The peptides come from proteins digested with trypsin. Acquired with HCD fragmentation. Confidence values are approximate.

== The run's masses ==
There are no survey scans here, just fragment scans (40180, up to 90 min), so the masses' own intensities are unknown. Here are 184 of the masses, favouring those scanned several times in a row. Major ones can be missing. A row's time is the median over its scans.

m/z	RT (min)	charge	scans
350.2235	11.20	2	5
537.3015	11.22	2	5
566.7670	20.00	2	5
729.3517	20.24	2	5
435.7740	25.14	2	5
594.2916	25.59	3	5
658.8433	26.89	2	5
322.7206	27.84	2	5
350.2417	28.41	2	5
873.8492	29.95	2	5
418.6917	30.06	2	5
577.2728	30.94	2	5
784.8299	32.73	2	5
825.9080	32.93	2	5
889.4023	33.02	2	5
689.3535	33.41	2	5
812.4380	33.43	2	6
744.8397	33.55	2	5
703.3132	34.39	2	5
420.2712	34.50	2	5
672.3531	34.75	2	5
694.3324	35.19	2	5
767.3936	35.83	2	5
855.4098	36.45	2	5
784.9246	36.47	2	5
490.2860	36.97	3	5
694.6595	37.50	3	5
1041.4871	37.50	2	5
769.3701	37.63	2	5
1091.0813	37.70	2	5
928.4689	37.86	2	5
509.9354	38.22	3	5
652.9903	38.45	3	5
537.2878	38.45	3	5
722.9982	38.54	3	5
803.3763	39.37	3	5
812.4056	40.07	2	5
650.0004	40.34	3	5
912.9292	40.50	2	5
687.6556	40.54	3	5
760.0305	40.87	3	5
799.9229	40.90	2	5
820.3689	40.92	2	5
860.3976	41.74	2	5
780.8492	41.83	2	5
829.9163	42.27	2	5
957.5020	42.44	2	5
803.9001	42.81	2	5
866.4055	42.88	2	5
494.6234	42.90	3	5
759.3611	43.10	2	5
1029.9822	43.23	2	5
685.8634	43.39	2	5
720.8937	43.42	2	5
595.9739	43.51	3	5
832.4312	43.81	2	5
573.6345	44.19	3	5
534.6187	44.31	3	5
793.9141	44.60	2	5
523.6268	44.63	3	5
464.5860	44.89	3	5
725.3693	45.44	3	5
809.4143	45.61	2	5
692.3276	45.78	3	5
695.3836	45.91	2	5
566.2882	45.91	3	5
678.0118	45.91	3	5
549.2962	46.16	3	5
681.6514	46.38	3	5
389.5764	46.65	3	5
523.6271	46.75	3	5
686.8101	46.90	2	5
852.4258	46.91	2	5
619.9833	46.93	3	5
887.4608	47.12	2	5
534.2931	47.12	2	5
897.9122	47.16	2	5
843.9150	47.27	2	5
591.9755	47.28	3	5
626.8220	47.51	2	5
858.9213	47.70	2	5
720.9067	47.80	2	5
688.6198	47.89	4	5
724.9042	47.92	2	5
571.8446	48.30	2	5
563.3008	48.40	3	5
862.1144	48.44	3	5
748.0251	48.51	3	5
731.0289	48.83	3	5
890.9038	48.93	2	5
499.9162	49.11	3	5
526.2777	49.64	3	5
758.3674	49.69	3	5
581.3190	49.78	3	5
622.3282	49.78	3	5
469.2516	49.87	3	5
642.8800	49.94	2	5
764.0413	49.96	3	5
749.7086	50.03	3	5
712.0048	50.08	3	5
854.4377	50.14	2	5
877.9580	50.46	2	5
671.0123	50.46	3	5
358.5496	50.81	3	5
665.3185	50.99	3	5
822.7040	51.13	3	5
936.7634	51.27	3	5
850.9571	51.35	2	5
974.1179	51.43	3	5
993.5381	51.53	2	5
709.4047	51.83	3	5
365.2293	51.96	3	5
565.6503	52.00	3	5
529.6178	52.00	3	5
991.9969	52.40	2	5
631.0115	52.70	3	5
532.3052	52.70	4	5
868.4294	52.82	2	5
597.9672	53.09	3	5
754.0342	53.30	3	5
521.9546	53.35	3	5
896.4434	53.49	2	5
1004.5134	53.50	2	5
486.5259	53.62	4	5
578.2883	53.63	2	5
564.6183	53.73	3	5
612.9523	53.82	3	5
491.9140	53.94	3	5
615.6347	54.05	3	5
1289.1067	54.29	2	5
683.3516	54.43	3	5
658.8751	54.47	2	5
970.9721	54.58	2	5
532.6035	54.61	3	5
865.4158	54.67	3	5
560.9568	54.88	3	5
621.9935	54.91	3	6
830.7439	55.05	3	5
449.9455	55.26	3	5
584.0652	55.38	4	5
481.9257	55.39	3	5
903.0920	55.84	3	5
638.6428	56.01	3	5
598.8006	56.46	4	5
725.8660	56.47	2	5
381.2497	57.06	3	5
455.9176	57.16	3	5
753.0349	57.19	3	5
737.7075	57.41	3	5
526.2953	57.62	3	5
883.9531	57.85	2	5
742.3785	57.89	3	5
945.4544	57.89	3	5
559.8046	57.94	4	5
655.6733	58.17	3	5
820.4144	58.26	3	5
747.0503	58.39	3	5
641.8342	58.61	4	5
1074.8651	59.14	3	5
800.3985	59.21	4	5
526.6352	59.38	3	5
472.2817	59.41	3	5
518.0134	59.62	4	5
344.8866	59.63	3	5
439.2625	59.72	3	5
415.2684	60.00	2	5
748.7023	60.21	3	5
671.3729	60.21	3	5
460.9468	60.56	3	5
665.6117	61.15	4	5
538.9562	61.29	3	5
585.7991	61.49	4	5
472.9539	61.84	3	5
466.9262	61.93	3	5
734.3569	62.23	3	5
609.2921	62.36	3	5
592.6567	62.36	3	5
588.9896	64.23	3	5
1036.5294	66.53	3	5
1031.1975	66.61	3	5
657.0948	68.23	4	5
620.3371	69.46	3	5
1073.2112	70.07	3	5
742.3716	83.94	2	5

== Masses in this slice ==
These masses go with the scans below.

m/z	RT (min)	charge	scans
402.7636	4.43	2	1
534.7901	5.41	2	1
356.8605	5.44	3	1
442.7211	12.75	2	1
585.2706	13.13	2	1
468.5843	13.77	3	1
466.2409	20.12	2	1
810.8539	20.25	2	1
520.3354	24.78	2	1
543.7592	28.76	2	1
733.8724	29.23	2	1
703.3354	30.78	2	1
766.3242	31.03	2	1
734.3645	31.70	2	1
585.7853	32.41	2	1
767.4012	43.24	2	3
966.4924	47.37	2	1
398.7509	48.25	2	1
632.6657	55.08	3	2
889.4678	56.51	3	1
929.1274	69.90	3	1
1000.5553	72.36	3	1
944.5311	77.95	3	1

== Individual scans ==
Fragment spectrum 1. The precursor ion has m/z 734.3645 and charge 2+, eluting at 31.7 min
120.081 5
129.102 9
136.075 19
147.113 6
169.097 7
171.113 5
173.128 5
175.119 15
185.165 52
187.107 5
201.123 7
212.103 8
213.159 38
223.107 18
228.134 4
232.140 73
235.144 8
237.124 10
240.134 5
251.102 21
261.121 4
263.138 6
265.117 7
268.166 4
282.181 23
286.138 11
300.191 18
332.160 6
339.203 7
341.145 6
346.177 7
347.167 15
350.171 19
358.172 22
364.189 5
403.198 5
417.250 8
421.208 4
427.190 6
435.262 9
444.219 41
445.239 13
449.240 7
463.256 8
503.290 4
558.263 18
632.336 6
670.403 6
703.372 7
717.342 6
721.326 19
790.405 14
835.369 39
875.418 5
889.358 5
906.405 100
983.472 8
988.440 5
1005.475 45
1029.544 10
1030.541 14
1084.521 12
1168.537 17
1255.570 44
Peak annotations:
- y1 +R, 175.119
- y2 +G, 232.140
- y3 +N[+0.9840], 347.167
- y4 +P, 444.219
- y5 +N, 558.263
- y6 +Y, 721.326
- y7 +N, 835.369
- y8 +A, 906.405
- y9 +V, 1005.475
- y10 +Y, 1168.537
- y11 +S, 1255.570
- b2 +VL, 213.159
- b3 +S, 300.191
- b4 +Y, 463.256
- y4-NH3, 427.190
- y9-NH3, 988.440
- b3-H2O, 282.181
- b4-H2O, 445.239
- a2, 185.165
- a4, 435.262
- VA internal, 171.113
- LS-CO internal, 173.128
- LS internal, 201.123
- NP internal, 212.103
- SY-CO internal, 223.107
- YV-CO internal, 235.144
- SY internal, 251.102
- YV internal, 263.138
- SYV-H2O internal, 332.160
- LSY-H2O internal, 346.177
- SYV internal, 350.171
- LSY internal, 364.189
- SYVA internal, 421.208
- Imm-Y, 136.075
Call: VLSYVANYNPN[+0.9840]GR [firm]

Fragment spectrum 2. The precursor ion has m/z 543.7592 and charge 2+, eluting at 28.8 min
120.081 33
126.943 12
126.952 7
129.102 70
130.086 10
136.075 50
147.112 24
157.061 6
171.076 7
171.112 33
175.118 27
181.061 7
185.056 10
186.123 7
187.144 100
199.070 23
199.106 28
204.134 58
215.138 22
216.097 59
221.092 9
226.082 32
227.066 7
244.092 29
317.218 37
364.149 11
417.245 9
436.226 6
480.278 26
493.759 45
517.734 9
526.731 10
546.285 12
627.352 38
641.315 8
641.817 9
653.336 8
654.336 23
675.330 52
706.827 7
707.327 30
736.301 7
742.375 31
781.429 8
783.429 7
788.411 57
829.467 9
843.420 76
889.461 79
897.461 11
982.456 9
Peak annotations:
- y1 +K, 147.112
- y2 +G, 204.134
- y3 +L, 317.218
- y4 +Y, 480.278
- y5 +F, 627.352
- y6 +D, 742.375
- y7 +T, 843.420
- b2 +NE, 244.092
- y1-H2O, 129.102
- y1-NH3, 130.086
- y2-H2O, 186.123
- b2-H2O, 226.082
- b2-NH3, 227.066
- a2, 216.097
- TDF internal, 364.149
- Imm-F, 120.081
- Imm-Y, 136.075
Call: NETDFYLGK [firm]
Another precursor seems to contribute: TPTLEELER/2 at m/z 544.29, with y1 175.118, b2 199.106, y3 417.245, y4 546.285, y5 675.330, y6 788.411, y7 889.461

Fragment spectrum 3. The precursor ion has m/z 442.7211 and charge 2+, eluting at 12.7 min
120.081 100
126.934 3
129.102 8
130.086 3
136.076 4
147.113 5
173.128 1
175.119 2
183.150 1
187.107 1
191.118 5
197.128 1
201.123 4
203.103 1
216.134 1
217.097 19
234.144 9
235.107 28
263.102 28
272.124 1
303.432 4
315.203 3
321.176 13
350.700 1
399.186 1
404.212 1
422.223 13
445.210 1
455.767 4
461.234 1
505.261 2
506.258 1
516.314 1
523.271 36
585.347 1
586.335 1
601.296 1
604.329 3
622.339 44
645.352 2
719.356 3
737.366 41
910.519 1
Peak annotations:
- y1 +K, 147.113
- y2 +S, 234.144
- y3 +S, 321.176
- y4 +T, 422.223
- y5 +T, 523.271
- y6 +V, 622.339
- y7 +D, 737.366
- b2 +FD, 263.102
- y1-H2O, 129.102
- y1-NH3, 130.086
- y2-H2O, 216.134
- y4-H2O, 404.212
- y4-NH3²⁺, 203.103
- y5-H2O, 505.261
- y6-H2O, 604.329
- y7-H2O, 719.356
- b4-H2O, 445.210
- a2, 235.107
- VT-CO internal, 173.128
- VT internal, 201.123
- Imm-F, 120.081
Call: FDVTTSSK [firm]

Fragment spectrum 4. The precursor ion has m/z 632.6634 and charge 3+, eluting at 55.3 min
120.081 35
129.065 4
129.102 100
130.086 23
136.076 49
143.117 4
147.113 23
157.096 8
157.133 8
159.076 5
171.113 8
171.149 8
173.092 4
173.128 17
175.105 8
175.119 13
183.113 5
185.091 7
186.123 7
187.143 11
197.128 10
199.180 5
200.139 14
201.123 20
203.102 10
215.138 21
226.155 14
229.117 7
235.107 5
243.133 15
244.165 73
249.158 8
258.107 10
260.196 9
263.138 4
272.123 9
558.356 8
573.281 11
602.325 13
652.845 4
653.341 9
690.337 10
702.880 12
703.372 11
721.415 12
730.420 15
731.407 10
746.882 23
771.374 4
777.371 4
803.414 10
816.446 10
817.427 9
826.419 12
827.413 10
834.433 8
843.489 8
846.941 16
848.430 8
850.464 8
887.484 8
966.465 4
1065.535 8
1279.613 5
Peak annotations:
- y1 +K, 147.113
- y2 +L, 260.196
- y4²⁺ +QV, 244.165
- y5 +A, 558.356
- y6 +Y, 721.415
- y7 +E, 850.464
- y11, 1279.613
- b2 +EL, 243.133
- y1-H2O, 129.102
- y1-NH3, 130.086
- a2, 215.138
- Imm-F, 120.081
- Imm-Y, 136.076
Call: ELVFKEDGQEYAQVLK [firm]

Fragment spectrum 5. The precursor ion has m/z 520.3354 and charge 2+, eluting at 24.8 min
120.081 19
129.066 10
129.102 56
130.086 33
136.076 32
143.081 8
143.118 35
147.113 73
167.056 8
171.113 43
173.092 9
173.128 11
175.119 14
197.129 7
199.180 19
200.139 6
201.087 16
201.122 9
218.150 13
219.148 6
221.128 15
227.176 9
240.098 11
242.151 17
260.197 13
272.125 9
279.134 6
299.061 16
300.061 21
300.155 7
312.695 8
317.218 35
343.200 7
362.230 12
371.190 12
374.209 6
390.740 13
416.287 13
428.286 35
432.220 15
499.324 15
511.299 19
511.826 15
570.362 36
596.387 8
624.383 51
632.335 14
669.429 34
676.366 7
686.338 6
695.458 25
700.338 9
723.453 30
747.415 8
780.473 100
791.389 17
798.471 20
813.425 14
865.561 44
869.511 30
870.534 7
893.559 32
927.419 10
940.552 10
Peak annotations:
- y1 +K, 147.113
- y2 +I, 260.197
- y3 +G, 317.218
- y4 +V, 416.287
- b5, 511.299
- b6 +L, 624.383
- b6²⁺, 312.695
- b7 +V, 723.453
- b7²⁺, 362.230
- b8 +G, 780.473
- b8²⁺, 390.740
- b9 +I, 893.559
- y1-H2O, 129.102
- y1-NH3, 130.086
- a6, 596.387
- a7, 695.458
- a9, 865.561
- precursor-NH3²⁺, 511.826
Call: RGSPLLVGIK [firm]
Another precursor seems to contribute: VAAEVAAPLAK/2 at m/z 520.31, with b2 171.113, y2 218.150, b3 242.151, b4 371.190, y4 428.286, y5 499.324, y6 570.362, y7 669.429, y8 798.471, y9 869.511, y10 940.552

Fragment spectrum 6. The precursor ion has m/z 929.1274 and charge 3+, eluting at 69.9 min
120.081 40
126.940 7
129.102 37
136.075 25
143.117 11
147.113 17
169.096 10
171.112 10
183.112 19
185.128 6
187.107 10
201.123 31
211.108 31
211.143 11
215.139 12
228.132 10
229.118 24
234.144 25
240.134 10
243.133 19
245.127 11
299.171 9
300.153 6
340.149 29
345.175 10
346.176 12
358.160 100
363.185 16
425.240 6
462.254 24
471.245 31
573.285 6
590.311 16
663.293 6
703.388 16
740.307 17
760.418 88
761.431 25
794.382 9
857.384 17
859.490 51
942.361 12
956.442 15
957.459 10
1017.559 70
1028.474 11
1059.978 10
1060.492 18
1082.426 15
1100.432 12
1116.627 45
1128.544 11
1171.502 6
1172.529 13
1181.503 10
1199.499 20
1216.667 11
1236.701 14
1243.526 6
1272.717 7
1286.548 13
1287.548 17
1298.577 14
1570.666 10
Peak annotations:
- y1 +K, 147.113
- y2 +S, 234.144
- y3 +E, 363.185
- y4 +V, 462.254
- y5 +Q, 590.311
- y6 +L, 703.388
- y7 +G, 760.418
- y8 +V, 859.490
- y10 +SA, 1017.559
- y11 +V, 1116.627
- y13 +GV, 1272.717
- b2 +EV, 229.118
- b3 +E, 358.160
- b4 +I, 471.245
- b14, 1570.666
- y1-H2O, 129.102
- y3-H2O, 345.175
- y5-NH3, 573.285
- b2-H2O, 211.108
- b3-H2O, 340.149
- a2, 201.123
- AV-CO internal, 143.117
- VS-H2O internal, 169.096
- AV internal, 171.112
- VS internal, 187.107
- IP internal, 211.143
- EI-CO internal, 215.139
- QV internal, 228.132
- EI internal, 243.133
- PF internal, 245.127
- GLQ internal, 299.171
- PFT internal, 346.176
- PFTC[+57.0215]AY internal, 740.307
- Imm-F, 120.081
- Imm-Y, 136.075
Call: EVEIPFTC[+57.0215]AYSDTGVVSAVGLQVESK [firm]

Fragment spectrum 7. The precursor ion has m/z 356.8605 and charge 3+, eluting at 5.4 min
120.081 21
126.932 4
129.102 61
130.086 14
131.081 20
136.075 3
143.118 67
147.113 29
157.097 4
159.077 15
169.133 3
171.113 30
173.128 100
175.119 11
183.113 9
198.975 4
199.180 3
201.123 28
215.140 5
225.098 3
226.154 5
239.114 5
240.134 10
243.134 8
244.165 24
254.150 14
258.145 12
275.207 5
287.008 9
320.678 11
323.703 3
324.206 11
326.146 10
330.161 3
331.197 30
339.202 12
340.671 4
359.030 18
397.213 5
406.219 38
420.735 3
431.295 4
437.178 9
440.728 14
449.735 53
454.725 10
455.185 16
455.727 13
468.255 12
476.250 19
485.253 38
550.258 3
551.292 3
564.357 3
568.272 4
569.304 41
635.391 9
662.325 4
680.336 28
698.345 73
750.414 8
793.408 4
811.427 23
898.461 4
Peak annotations:
- y1 +K, 147.113
- y2 +P, 244.165
- y3 +S, 331.197
- y4 +H, 468.255
- y5 +T, 569.304
- y6 +E, 698.345
- y7 +L, 811.427
- y7²⁺, 406.219
- y8 +S, 898.461
- y8²⁺, 449.735
- y9²⁺ +A, 485.253
- b2 +VA, 171.113
- b3 +S, 258.145
- y1-H2O, 129.102
- y1-NH3, 130.086
- y2-H2O, 226.154
- y3-H2O²⁺, 157.097
- y5-H2O, 551.292
- y6-H2O, 680.336
- y6-H2O²⁺, 340.671
- y7-H2O²⁺, 397.213
- y8-H2O²⁺, 440.728
- y9-H2O²⁺, 476.250
- b3-H2O, 240.134
- a2, 143.118
- AS-CO internal, 131.081
- AS internal, 159.077
- SL-CO internal, 173.128
- SL-H2O internal, 183.113
- SL internal, 201.123
- LE-CO internal, 215.140
- HS internal, 225.098
- TH internal, 239.114
- LE internal, 243.134
- THS internal, 326.146
- ETHS internal, 455.185
Call: VASLETHSPK [firm]

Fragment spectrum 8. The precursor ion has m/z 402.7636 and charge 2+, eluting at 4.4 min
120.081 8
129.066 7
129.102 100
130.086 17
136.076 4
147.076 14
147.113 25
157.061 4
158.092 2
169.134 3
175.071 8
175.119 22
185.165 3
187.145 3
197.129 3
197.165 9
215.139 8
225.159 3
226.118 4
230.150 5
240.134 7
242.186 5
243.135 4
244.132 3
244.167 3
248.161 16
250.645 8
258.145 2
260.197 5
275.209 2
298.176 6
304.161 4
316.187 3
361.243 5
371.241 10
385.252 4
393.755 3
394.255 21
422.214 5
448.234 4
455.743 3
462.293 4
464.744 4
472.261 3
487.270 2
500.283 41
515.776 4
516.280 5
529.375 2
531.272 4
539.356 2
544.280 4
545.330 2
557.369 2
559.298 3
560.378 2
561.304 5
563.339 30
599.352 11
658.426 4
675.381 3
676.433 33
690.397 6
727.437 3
Peak annotations:
- y1 +K, 147.113
- y2 +T, 248.161
- y3 +I, 361.243
- y4 +T, 462.293
- y5 +T, 563.339
- b2 +KL, 242.186
- b5 +TTI, 557.369
- y1-H2O, 129.102
- y1-NH3, 130.086
- y2-H2O, 230.150
- y5-H2O, 545.330
- b2-NH3, 225.159
- b5-H2O, 539.356
- a5, 529.375
- precursor-H2O²⁺, 393.755
- LTT-H2O internal, 298.176
- LTT internal, 316.187
Call: KLTTITK [firm]

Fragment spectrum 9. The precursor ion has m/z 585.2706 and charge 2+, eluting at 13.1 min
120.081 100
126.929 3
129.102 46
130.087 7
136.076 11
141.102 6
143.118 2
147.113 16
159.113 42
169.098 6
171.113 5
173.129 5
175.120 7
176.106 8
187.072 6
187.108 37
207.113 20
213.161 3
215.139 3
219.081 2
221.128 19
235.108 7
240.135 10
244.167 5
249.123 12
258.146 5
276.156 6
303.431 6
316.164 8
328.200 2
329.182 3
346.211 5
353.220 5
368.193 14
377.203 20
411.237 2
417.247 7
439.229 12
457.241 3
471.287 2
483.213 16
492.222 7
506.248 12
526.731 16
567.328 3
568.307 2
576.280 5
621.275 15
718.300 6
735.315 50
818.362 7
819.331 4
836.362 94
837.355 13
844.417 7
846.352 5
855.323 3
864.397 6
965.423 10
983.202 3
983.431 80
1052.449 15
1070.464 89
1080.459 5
Peak annotations:
- y1 +K, 147.113
- y2 +E, 276.156
- y3 +T, 377.203
- y4 +E, 506.248
- y5 +D, 621.275
- y6 +N, 735.315
- y7 +T, 836.362
- y8 +F, 983.431
- y8²⁺, 492.222
- y9 +S, 1070.464
- b2 +VS, 187.108
- y1-H2O, 129.102
- y1-NH3, 130.087
- y2-H2O, 258.146
- y7-NH3, 819.331
- y8-H2O, 965.423
- y8-H2O²⁺, 483.213
- y9-H2O, 1052.449
- y9-H2O²⁺, 526.731
- b2-H2O, 169.098
- b3-H2O, 316.164
- a2, 159.113
- SF-CO internal, 207.113
- FT-CO internal, 221.128
- SF internal, 235.108
- FT internal, 249.123
- Imm-F, 120.081
Call: VSFTNDETEK [firm]

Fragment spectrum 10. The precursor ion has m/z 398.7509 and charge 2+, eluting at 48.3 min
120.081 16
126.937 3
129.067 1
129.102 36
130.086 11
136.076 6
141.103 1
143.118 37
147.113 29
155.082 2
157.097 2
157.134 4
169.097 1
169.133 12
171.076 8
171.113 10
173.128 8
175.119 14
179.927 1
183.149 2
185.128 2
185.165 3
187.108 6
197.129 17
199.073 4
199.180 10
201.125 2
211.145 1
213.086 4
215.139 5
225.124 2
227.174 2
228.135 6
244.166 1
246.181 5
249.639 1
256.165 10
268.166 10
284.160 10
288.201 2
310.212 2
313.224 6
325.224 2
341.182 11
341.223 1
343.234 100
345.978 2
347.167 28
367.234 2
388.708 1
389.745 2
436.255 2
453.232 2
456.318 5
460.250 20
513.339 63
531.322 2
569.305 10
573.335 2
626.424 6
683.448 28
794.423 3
Peak annotations:
- y1 +K, 147.113
- y2 +V, 246.181
- y3 +P, 343.234
- y4 +I, 456.318
- y5 +G, 513.339
- y6 +L, 626.424
- y7 +G, 683.448
- b2 +[+42.0106]-AG, 171.076
- b3 +L, 284.160
- b4 +G, 341.182
- y1-H2O, 129.102
- y1-NH3, 130.086
- y3-H2O, 325.224
- b5-H2O, 436.255
- a3, 256.165
- precursor-H2O²⁺, 389.745
- GL-CO internal, 143.118
- PV-CO internal, 169.133
- GL internal, 171.113
- IP-CO internal, 183.149
- PV internal, 197.129
- IP internal, 211.145
- GLG internal, 228.135
- GIP internal, 268.166
- IPV internal, 310.212
- GIPV internal, 367.234
Call: [+42.0106]-AGLGIPVK [firm]

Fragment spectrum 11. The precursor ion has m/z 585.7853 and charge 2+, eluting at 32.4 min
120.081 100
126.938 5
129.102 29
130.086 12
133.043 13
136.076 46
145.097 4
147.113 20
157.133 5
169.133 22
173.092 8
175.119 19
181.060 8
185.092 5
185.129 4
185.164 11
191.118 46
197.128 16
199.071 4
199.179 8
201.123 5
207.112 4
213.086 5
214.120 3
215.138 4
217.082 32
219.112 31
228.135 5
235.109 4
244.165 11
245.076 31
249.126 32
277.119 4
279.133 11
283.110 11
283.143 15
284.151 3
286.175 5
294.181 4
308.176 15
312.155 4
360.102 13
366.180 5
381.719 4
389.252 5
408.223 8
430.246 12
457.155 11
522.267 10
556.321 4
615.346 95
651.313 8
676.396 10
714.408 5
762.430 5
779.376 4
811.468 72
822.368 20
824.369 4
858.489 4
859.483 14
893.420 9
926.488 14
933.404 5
Peak annotations:
- y1 +R, 175.119
- y3 +IT, 389.252
- y5 +PE, 615.346
- y5²⁺, 308.176
- y6 +V, 714.408
- y7 +P, 811.468
- y8 +D, 926.488
- b2 +DE, 245.076
- b3 +D, 360.102
- b4 +P, 457.155
- a2, 217.082
- PVP internal, 294.181
- DPV internal, 312.155
Call: DEDPVPEITR [firm]

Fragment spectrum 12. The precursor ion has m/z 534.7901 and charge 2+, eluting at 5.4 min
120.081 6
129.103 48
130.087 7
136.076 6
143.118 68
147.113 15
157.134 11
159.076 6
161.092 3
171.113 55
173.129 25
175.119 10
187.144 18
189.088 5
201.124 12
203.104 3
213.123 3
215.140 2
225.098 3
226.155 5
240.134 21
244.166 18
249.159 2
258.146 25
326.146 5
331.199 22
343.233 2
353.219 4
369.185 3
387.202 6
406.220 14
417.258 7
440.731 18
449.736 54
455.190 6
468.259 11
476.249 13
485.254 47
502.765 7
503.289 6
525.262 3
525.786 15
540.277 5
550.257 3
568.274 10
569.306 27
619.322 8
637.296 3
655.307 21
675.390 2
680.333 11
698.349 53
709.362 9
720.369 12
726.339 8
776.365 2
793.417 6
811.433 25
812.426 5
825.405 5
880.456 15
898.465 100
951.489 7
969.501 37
Same neutral mass as scan 7, at another charge and at about the same time. The peaks in common include that scan's y4, y5, y6, y7, y7²⁺, y8, y8²⁺ and y9²⁺.
Peak annotations:
- y1 +K, 147.113
- y2 +P, 244.166
- y3 +S, 331.199
- y4 +H, 468.259
- y5 +T, 569.306
- y6 +E, 698.349
- y7 +L, 811.433
- y7²⁺, 406.220
- y8 +S, 898.465
- y8²⁺, 449.736
- y9 +A, 969.501
- y9²⁺, 485.254
- b2 +VA, 171.113
- b3 +S, 258.146
- b8, 825.405
- y1-H2O, 129.103
- y1-NH3, 130.087
- y2-H2O, 226.155
- y6-H2O, 680.333
- y7-H2O, 793.417
- y8-H2O, 880.456
- y8-H2O²⁺, 440.731
- y9-H2O, 951.489
- y9-H2O²⁺, 476.249
- b3-H2O, 240.134
- b4-H2O, 353.219
- b7-H2O, 720.369
- a2, 143.118
- precursor-H2O²⁺, 525.786
- AS internal, 159.076
- SL-CO internal, 173.129
- SL internal, 201.124
- HS internal, 225.098
- THS internal, 326.146
- ETHS internal, 455.190
Call: VASLETHSPK [firm]

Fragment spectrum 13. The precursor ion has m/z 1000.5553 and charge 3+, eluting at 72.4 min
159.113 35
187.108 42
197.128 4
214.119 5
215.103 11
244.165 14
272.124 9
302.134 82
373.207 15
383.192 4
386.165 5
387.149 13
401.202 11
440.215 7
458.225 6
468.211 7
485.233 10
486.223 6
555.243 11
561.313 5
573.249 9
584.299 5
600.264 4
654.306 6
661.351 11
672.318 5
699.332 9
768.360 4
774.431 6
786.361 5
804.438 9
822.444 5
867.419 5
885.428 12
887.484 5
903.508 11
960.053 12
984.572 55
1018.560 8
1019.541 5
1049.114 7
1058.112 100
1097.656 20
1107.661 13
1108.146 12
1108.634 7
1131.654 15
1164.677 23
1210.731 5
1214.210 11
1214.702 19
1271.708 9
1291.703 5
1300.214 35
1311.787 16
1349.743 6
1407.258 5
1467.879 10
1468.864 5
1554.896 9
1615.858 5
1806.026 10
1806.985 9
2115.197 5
Peak annotations:
- y2 +PK, 244.165
- y6, 661.351
- y7 +L, 774.431
- y9 +PL, 984.572
- y10 +L, 1097.656
- y11 +I, 1210.731
- y12 +T, 1311.787
- y14 +GV, 1467.879
- y15 +S, 1554.896
- y18 +GGH, 1806.026
- y18²⁺, 903.508
- y19²⁺ +I, 960.053
- y21 +PV, 2115.197
- y21²⁺, 1058.112
- y23²⁺ +NV, 1164.677
- y24²⁺ +V, 1214.210
- y25²⁺ +D, 1271.708
- y26²⁺ +G, 1300.214
- y27²⁺ +V, 1349.743
- y28²⁺ +D, 1407.258
- b2 +SV, 187.108
- b3 +D, 302.134
- b4 +V, 401.202
- b5 +G, 458.225
- b6 +D, 573.249
- b7 +V, 672.318
- b8 +N, 786.361
- b9 +V, 885.428
- y21-H2O²⁺, 1049.114
- y26-NH3²⁺, 1291.703
- b4-H2O, 383.192
- b5-H2O, 440.215
- b6-H2O, 555.243
- b7-H2O, 654.306
- b8-H2O, 768.360
- b9-H2O, 867.419
- a2, 159.113
- a4, 373.207
- VP internal, 197.128
- VN internal, 214.119
- VD internal, 215.103
- DVG internal, 272.124
- GDVN internal, 386.165
- DVGD internal, 387.149
- PVIGGH internal, 561.313
- y24²⁺ iso1, 1214.702
Call: SVDVGDVNVPVIGGHSGVTILPLLSQTTPK [firm]

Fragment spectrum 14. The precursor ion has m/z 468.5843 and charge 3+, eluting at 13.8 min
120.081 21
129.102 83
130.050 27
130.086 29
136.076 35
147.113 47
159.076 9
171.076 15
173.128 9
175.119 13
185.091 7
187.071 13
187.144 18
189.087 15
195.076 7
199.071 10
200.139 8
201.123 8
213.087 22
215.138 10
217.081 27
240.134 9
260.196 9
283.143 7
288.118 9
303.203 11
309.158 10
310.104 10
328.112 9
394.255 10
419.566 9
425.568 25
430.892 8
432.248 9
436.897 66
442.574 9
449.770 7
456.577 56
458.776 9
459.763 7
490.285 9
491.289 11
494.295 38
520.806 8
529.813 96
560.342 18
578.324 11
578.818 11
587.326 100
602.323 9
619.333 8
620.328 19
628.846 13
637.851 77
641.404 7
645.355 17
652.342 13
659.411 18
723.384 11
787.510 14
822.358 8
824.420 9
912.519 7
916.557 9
Peak annotations:
- y1 +K, 147.113
- y3 +GV, 303.203
- y4 +E, 432.248
- y5 +K, 560.342
- y6 +V, 659.411
- y7 +K, 787.510
- y7²⁺, 394.255
- y8²⁺ +E, 458.776
- y9²⁺ +A, 494.295
- y10²⁺ +A, 529.813
- y11²⁺ +D, 587.326
- y12²⁺ +T, 637.851
- y12³⁺, 425.568
- b1 +[+42.0106]-S, 130.050
- y1-H2O, 129.102
- y1-NH3, 130.086
- y6-H2O, 641.404
- y8-H2O²⁺, 449.770
- y10-H2O²⁺, 520.806
- y11-H2O²⁺, 578.324
- y11-NH3²⁺, 578.818
- y12-H2O²⁺, 628.846
- b2-H2O, 213.087
- b3-H2O, 328.112
- DA-CO internal, 159.076
- DA internal, 187.071
- TD-CO internal, 189.087
- TD-H2O internal, 199.071
- TD internal, 217.081
- TDA internal, 288.118
Call: [+42.0106]-STDAAEKVKEGVK [firm]

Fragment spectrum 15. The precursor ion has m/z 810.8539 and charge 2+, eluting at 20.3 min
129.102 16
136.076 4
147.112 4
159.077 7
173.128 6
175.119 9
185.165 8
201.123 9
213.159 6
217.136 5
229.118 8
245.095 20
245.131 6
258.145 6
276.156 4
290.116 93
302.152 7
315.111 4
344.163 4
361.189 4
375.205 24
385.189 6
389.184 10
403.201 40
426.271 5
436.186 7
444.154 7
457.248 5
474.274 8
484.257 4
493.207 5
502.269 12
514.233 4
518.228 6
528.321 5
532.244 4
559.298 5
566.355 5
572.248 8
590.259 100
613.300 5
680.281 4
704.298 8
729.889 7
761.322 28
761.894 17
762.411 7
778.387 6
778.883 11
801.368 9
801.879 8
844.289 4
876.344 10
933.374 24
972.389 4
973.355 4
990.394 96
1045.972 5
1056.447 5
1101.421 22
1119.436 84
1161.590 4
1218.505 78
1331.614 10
Peak annotations:
- y1 +K, 147.112
- y2 +E, 276.156
- y3 +C[+57.0215], 436.186
- y4 +G, 493.207
- y5 +P, 590.259
- y6 +N, 704.298
- y7 +G, 761.322
- y8 +D, 876.344
- y9 +G, 933.374
- y10 +G, 990.394
- y11 +E, 1119.436
- y12 +V, 1218.505
- b2 +TG, 159.077
- b3 +M, 290.116
- b4 +I, 403.201
- b5 +V, 502.269
- y1-H2O, 129.102
- y2-H2O, 258.145
- y5-H2O, 572.248
- y10-H2O, 972.389
- y11-H2O, 1101.421
- b4-H2O, 385.189
- b5-H2O, 484.257
- b6-H2O, 613.300
- a4, 375.205
- a5, 474.274
- IV-CO internal, 185.165
- VE-CO internal, 201.123
- IV internal, 213.159
- MI-CO internal, 217.136
- VE internal, 229.118
- MI internal, 245.131
- GMI internal, 302.152
- PGC[+57.0215] internal, 315.111
- PGC[+57.0215]E internal, 444.154
Call: TGMIVEGGDGNPGC[+57.0215]EK [firm]

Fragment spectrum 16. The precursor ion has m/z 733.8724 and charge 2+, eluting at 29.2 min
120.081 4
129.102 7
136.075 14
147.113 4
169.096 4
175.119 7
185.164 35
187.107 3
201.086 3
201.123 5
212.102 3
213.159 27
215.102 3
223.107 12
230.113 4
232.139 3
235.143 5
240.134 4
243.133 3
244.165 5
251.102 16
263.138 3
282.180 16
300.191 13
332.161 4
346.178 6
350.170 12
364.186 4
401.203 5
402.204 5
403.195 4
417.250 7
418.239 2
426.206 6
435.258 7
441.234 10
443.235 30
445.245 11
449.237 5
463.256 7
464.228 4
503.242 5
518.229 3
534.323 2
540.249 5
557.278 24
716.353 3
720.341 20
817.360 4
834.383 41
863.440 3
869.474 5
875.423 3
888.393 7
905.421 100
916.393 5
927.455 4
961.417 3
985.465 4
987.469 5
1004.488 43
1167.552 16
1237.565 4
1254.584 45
Relative to scan 1, this peptide measures about 0.98 Da lighter. Recurring here: that scan's b2, b3, b4, y1 and y2. Shifted by that mass: that scan's y4 to 443.235, y5 to 557.278, y6 to 720.341, y7 to 834.383, y8 to 905.421.
Peak annotations:
- y1 +R, 175.119
- y2 +G, 232.139
- y4 +PN, 443.235
- y5 +N, 557.278
- y6 +Y, 720.341
- y7 +N, 834.383
- y8 +A, 905.421
- y9 +V, 1004.488
- y10 +Y, 1167.552
- y11 +S, 1254.584
- b2 +VL, 213.159
- b3 +S, 300.191
- b4 +Y, 463.256
- y4-NH3, 426.206
- y5-NH3, 540.249
- y7-NH3, 817.360
- y8-NH3, 888.393
- y9-NH3, 987.469
- y11-NH3, 1237.565
- b3-H2O, 282.180
- b4-H2O, 445.245
- a2, 185.164
- a4, 435.258
- LS internal, 201.123
- NP internal, 212.102
- SY-CO internal, 223.107
- YV-CO internal, 235.143
- SY internal, 251.102
- YV internal, 263.138
- SYV-H2O internal, 332.161
- LSY-H2O internal, 346.178
- SYV internal, 350.170
- LSY internal, 364.186
- Imm-Y, 136.075
Call: VLSYVANYNPNGR [firm]

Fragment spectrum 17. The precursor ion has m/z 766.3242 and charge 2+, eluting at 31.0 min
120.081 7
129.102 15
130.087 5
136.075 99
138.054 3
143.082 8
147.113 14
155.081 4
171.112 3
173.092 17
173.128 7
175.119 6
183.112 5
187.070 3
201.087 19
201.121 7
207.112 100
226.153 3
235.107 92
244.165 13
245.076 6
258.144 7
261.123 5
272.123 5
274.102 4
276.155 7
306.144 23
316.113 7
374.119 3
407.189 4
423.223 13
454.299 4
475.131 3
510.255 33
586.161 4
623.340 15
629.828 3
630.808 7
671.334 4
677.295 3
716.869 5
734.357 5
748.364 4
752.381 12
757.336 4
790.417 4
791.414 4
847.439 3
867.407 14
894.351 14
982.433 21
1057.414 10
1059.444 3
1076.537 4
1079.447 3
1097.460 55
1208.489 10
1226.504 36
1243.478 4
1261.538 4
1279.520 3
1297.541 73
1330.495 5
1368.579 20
Peak annotations:
- y1 +K, 147.113
- y2 +E, 276.155
- y3 +F, 423.223
- y4 +S, 510.255
- y5 +L, 623.340
- y6 +E, 752.381
- y7 +D, 867.407
- y8 +D, 982.433
- y9 +D, 1097.460
- y10 +E, 1226.504
- y11 +A, 1297.541
- y12 +A, 1368.579
- b2 +YA, 235.107
- b3 +A, 306.144
- y1-H2O, 129.102
- y1-NH3, 130.087
- y2-H2O, 258.144
- y9-H2O, 1079.447
- y10-H2O, 1208.489
- y11-H2O, 1279.520
- a2, 207.112
- AA internal, 143.082
- AE-CO internal, 173.092
- LS-CO internal, 173.128
- LS-H2O internal, 183.112
- AE internal, 201.087
- LS internal, 201.121
- ED internal, 245.076
- AAE internal, 272.123
- AED internal, 316.113
- EDDD internal, 475.131
- Imm-F, 120.081
- Imm-Y, 136.075
Call: YAAEDDDELSFEK [firm]

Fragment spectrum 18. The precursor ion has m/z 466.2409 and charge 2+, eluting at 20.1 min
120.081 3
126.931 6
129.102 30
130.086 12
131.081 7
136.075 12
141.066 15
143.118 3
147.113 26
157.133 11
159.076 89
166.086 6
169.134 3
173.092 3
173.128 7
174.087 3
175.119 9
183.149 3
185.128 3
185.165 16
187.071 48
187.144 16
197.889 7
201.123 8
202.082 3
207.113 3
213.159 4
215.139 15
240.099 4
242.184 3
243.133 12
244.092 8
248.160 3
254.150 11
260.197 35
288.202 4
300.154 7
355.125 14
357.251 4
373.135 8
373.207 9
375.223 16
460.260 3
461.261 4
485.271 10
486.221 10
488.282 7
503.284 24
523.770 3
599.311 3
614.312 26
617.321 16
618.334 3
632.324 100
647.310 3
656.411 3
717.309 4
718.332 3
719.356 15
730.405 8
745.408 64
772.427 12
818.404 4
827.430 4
Peak annotations:
- y1 +K, 147.113
- y2 +L, 260.197
- y3 +D, 375.223
- y4 +Q, 503.284
- y5 +E, 632.324
- y6 +I, 745.408
- y6²⁺, 373.207
- b2 +DA, 187.071
- b3 +I, 300.154
- y1-H2O, 129.102
- y1-NH3, 130.086
- y2-H2O, 242.184
- y4-H2O, 485.271
- y5-H2O, 614.312
- a2, 159.076
- AI-CO internal, 157.133
- AI internal, 185.128
- IE-CO internal, 215.139
- IE internal, 243.133
- QD internal, 244.092
- EQD-H2O internal, 355.125
- EQD internal, 373.135
- IEQD internal, 486.221
Call: DAIEQDLK [good]

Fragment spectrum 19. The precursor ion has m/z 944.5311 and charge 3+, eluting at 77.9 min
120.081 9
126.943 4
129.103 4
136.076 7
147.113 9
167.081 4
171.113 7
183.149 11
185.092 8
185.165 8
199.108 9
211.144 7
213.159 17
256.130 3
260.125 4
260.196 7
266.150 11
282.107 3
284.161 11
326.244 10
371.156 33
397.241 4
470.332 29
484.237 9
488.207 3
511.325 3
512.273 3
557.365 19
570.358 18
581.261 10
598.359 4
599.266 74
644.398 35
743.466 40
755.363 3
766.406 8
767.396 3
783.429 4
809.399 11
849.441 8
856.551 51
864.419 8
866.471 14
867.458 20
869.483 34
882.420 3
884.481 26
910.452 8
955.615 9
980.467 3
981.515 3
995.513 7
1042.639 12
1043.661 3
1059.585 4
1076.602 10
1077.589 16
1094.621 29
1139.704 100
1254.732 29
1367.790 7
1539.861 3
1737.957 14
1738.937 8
Peak annotations:
- y1 +K, 147.113
- y2 +L, 260.196
- y4 +PL, 470.332
- y5 +S, 557.365
- y6 +S, 644.398
- y7 +V, 743.466
- y8 +L, 856.551
- y9 +V, 955.615
- y10 +S, 1042.639
- y11 +P, 1139.704
- y11²⁺, 570.358
- y12 +D, 1254.732
- y15 +GDL, 1539.861
- y17 +PT, 1737.957
- y17²⁺, 869.483
- b2 +VL, 213.159
- b3 +L, 326.244
- b5 +AN, 511.325
- b6 +S, 598.359
- b8 +GQ, 783.429
- b9 +T, 884.481
- b11 +PI, 1094.621
- y1-H2O, 129.103
- b8-NH3, 766.406
- b9-H2O, 866.471
- b9-NH3, 867.458
- b11-H2O, 1076.602
- b11-NH3, 1077.589
- a2, 185.165
- PS-H2O internal, 167.081
- TP-CO internal, 171.113
- PI-CO internal, 183.149
- PS internal, 185.092
- TP internal, 199.108
- PI internal, 211.144
- PTG internal, 256.130
- PSV-H2O internal, 266.150
- PSV internal, 284.161
- PTGD internal, 371.156
- PSVL internal, 397.241
- PTGDL internal, 484.237
- PTGDLD internal, 599.266
Call: VLLANSGQTPIPTGDLDPSVLVSSPLLK [firm]

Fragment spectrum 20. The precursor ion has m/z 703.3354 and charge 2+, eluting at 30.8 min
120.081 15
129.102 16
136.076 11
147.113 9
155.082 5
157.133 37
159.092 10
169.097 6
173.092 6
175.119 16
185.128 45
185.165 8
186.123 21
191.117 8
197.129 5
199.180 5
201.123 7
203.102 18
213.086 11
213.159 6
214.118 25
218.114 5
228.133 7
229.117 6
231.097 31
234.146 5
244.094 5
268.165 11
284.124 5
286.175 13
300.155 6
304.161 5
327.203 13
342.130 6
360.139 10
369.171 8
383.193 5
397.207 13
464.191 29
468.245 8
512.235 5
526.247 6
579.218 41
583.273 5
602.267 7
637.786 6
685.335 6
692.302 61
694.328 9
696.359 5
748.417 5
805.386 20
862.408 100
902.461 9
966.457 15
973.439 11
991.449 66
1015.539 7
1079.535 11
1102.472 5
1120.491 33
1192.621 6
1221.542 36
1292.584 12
Peak annotations:
- y1 +R, 175.119
- y2 +E, 304.161
- y3 +C[+57.0215], 464.191
- y4 +D, 579.218
- y5 +L, 692.302
- y6 +L, 805.386
- y7 +G, 862.408
- y8 +E, 991.449
- y9 +E, 1120.491
- y10 +T, 1221.542
- y11 +A, 1292.584
- b2 +LA, 185.128
- b3 +T, 286.175
- y8-H2O, 973.439
- y9-H2O, 1102.472
- y10-H2O²⁺, 602.267
- y11-H2O²⁺, 637.786
- b3-H2O, 268.165
- b4-H2O, 397.207
- b5-H2O, 526.247
- b6-H2O, 583.273
- b7-H2O, 696.359
- a2, 157.133
- precursor-H2O²⁺, 694.328
- AT-H2O internal, 155.082
- AT internal, 173.092
- LD-CO internal, 201.123
- TE-CO internal, 203.102
- TE-H2O internal, 213.086
- LD internal, 229.117
- TE internal, 231.097
- EGL internal, 300.155
- TEE-H2O internal, 342.130
- TEE internal, 360.139
Call: LATEEGLLDC[+57.0215]ER [firm]
Another precursor seems to contribute: NVILGM[+15.9949]ETANLSK/2 at m/z 703.37, with y1 147.113, b2 214.118, y2 234.146, b3 327.203, y9 966.457, y10 1079.535, y11 1192.621

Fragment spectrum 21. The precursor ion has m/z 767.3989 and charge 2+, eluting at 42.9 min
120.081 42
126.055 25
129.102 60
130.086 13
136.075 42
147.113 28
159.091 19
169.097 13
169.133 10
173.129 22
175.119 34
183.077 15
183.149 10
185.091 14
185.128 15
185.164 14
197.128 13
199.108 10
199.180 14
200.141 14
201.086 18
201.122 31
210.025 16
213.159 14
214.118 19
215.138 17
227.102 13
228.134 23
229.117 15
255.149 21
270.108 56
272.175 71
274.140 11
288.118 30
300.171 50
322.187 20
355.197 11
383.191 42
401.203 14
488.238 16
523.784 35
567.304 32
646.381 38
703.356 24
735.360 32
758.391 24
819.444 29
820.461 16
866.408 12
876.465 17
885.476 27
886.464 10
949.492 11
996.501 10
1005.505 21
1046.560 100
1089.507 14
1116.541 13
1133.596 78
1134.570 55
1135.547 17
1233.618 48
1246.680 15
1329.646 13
Peak annotations:
- y1 +K, 147.113
- y6, 646.381
- y8 +TE, 876.465
- y9 +E, 1005.505
- y10 +E, 1134.570
- y11 +V, 1233.618
- b2 +WL, 300.171
- y1-H2O, 129.102
- y1-NH3, 130.086
- y10-H2O, 1116.541
- a2, 272.175
- precursor-NH3²⁺, 758.391
- Imm-W, 159.091
Call: WLVEETEPISTTK with an M+1 precursor [firm]

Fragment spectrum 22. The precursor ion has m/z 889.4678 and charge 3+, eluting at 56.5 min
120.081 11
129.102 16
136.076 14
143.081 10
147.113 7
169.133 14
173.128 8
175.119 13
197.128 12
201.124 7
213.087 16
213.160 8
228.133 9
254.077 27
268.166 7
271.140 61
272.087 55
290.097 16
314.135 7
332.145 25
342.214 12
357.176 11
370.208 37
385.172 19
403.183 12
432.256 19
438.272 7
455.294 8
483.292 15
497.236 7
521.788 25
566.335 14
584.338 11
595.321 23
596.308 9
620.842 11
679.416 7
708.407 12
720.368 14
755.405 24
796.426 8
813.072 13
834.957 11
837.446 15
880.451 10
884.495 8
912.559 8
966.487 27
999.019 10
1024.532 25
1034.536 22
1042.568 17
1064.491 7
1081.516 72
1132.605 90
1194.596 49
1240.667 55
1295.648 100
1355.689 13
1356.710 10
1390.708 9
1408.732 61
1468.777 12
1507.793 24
Peak annotations:
- y1 +R, 175.119
- y6, 720.368
- y9 +PPK, 1042.568
- y9²⁺, 521.788
- y11 +PT, 1240.667
- y11²⁺, 620.842
- y12 +D, 1355.689
- y13 +I, 1468.777
- y15²⁺ +TV, 834.957
- y16²⁺ +V, 884.495
- y18²⁺ +ND, 999.019
- y19²⁺ +A, 1034.536
- y21²⁺ +PV, 1132.605
- b3 +DSS, 290.097
- b4 +I, 403.183
- b3-H2O, 272.087
- b4-H2O, 385.172
- b11-H2O, 1081.516
- PVA internal, 268.166
- DPT internal, 314.135
- PVAND internal, 497.236
- PVANDV internal, 596.308
- Imm-Y, 136.076
Call: DSSIPVANDVTVIDPTPPKPSYPTR [good]

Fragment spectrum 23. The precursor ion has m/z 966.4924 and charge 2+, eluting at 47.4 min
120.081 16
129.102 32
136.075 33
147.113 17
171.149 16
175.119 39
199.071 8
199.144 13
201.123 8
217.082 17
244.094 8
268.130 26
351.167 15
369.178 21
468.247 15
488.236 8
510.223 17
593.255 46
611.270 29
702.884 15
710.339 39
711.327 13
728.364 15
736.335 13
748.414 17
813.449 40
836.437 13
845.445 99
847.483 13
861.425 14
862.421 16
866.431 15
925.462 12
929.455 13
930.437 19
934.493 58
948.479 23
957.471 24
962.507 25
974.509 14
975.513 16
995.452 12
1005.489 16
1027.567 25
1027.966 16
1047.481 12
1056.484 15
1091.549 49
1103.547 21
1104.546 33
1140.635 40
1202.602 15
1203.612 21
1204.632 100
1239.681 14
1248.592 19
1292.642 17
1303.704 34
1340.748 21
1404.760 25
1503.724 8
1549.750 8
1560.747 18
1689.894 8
Peak annotations:
- y1 +R, 175.119
- y6, 748.414
- y7 +V, 847.483
- y8 +D, 962.507
- y9 +E, 1091.549
- y10 +I, 1204.632
- y11 +V, 1303.704
- y12 +T, 1404.760
- y12²⁺, 702.884
- y15 +PST, 1689.894
- y15²⁺, 845.445
- y10-CH4SO, 1140.635
- y12-CH4SO, 1340.748
- y15-CH4SO²⁺, 813.449
- y15-H2O²⁺, 836.437
- b5-H2O, 510.223
- b6-H2O, 611.270
- b7-H2O, 710.339
- precursor-CH4SO²⁺, 934.493
Call: [+42.0106]-AEPSTTVIEDVNKAM[+15.9949]IR [firm]

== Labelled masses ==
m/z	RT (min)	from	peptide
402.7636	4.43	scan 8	KLTTITK
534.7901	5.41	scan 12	VASLETHSPK
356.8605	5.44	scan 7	VASLETHSPK
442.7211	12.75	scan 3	FDVTTSSK
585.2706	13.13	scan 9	VSFTNDETEK
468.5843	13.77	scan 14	[+42.0106]-STDAAEKVKEGVK
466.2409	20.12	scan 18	DAIEQDLK
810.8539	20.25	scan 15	TGMIVEGGDGNPGC[+57.0215]EK
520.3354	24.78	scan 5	RGSPLLVGIK
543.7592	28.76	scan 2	NETDFYLGK
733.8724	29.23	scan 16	VLSYVANYNPNGR
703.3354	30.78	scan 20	LATEEGLLDC[+57.0215]ER
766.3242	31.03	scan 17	YAAEDDDELSFEK
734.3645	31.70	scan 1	VLSYVANYNPN[+0.9840]GR
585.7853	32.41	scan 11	DEDPVPEITR
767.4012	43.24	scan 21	WLVEETEPISTTK with an M+1 precursor
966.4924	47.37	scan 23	[+42.0106]-AEPSTTVIEDVNKAM[+15.9949]IR
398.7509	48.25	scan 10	[+42.0106]-AGLGIPVK
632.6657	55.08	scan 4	ELVFKEDGQEYAQVLK
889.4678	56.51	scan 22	DSSIPVANDVTVIDPTPPKPSYPTR
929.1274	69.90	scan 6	EVEIPFTC[+57.0215]AYSDTGVVSAVGLQVESK
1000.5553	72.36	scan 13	SVDVGDVNVPVIGGHSGVTILPLLSQTTPK
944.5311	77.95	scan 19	VLLANSGQTPIPTGDLDPSVLVSSPLLK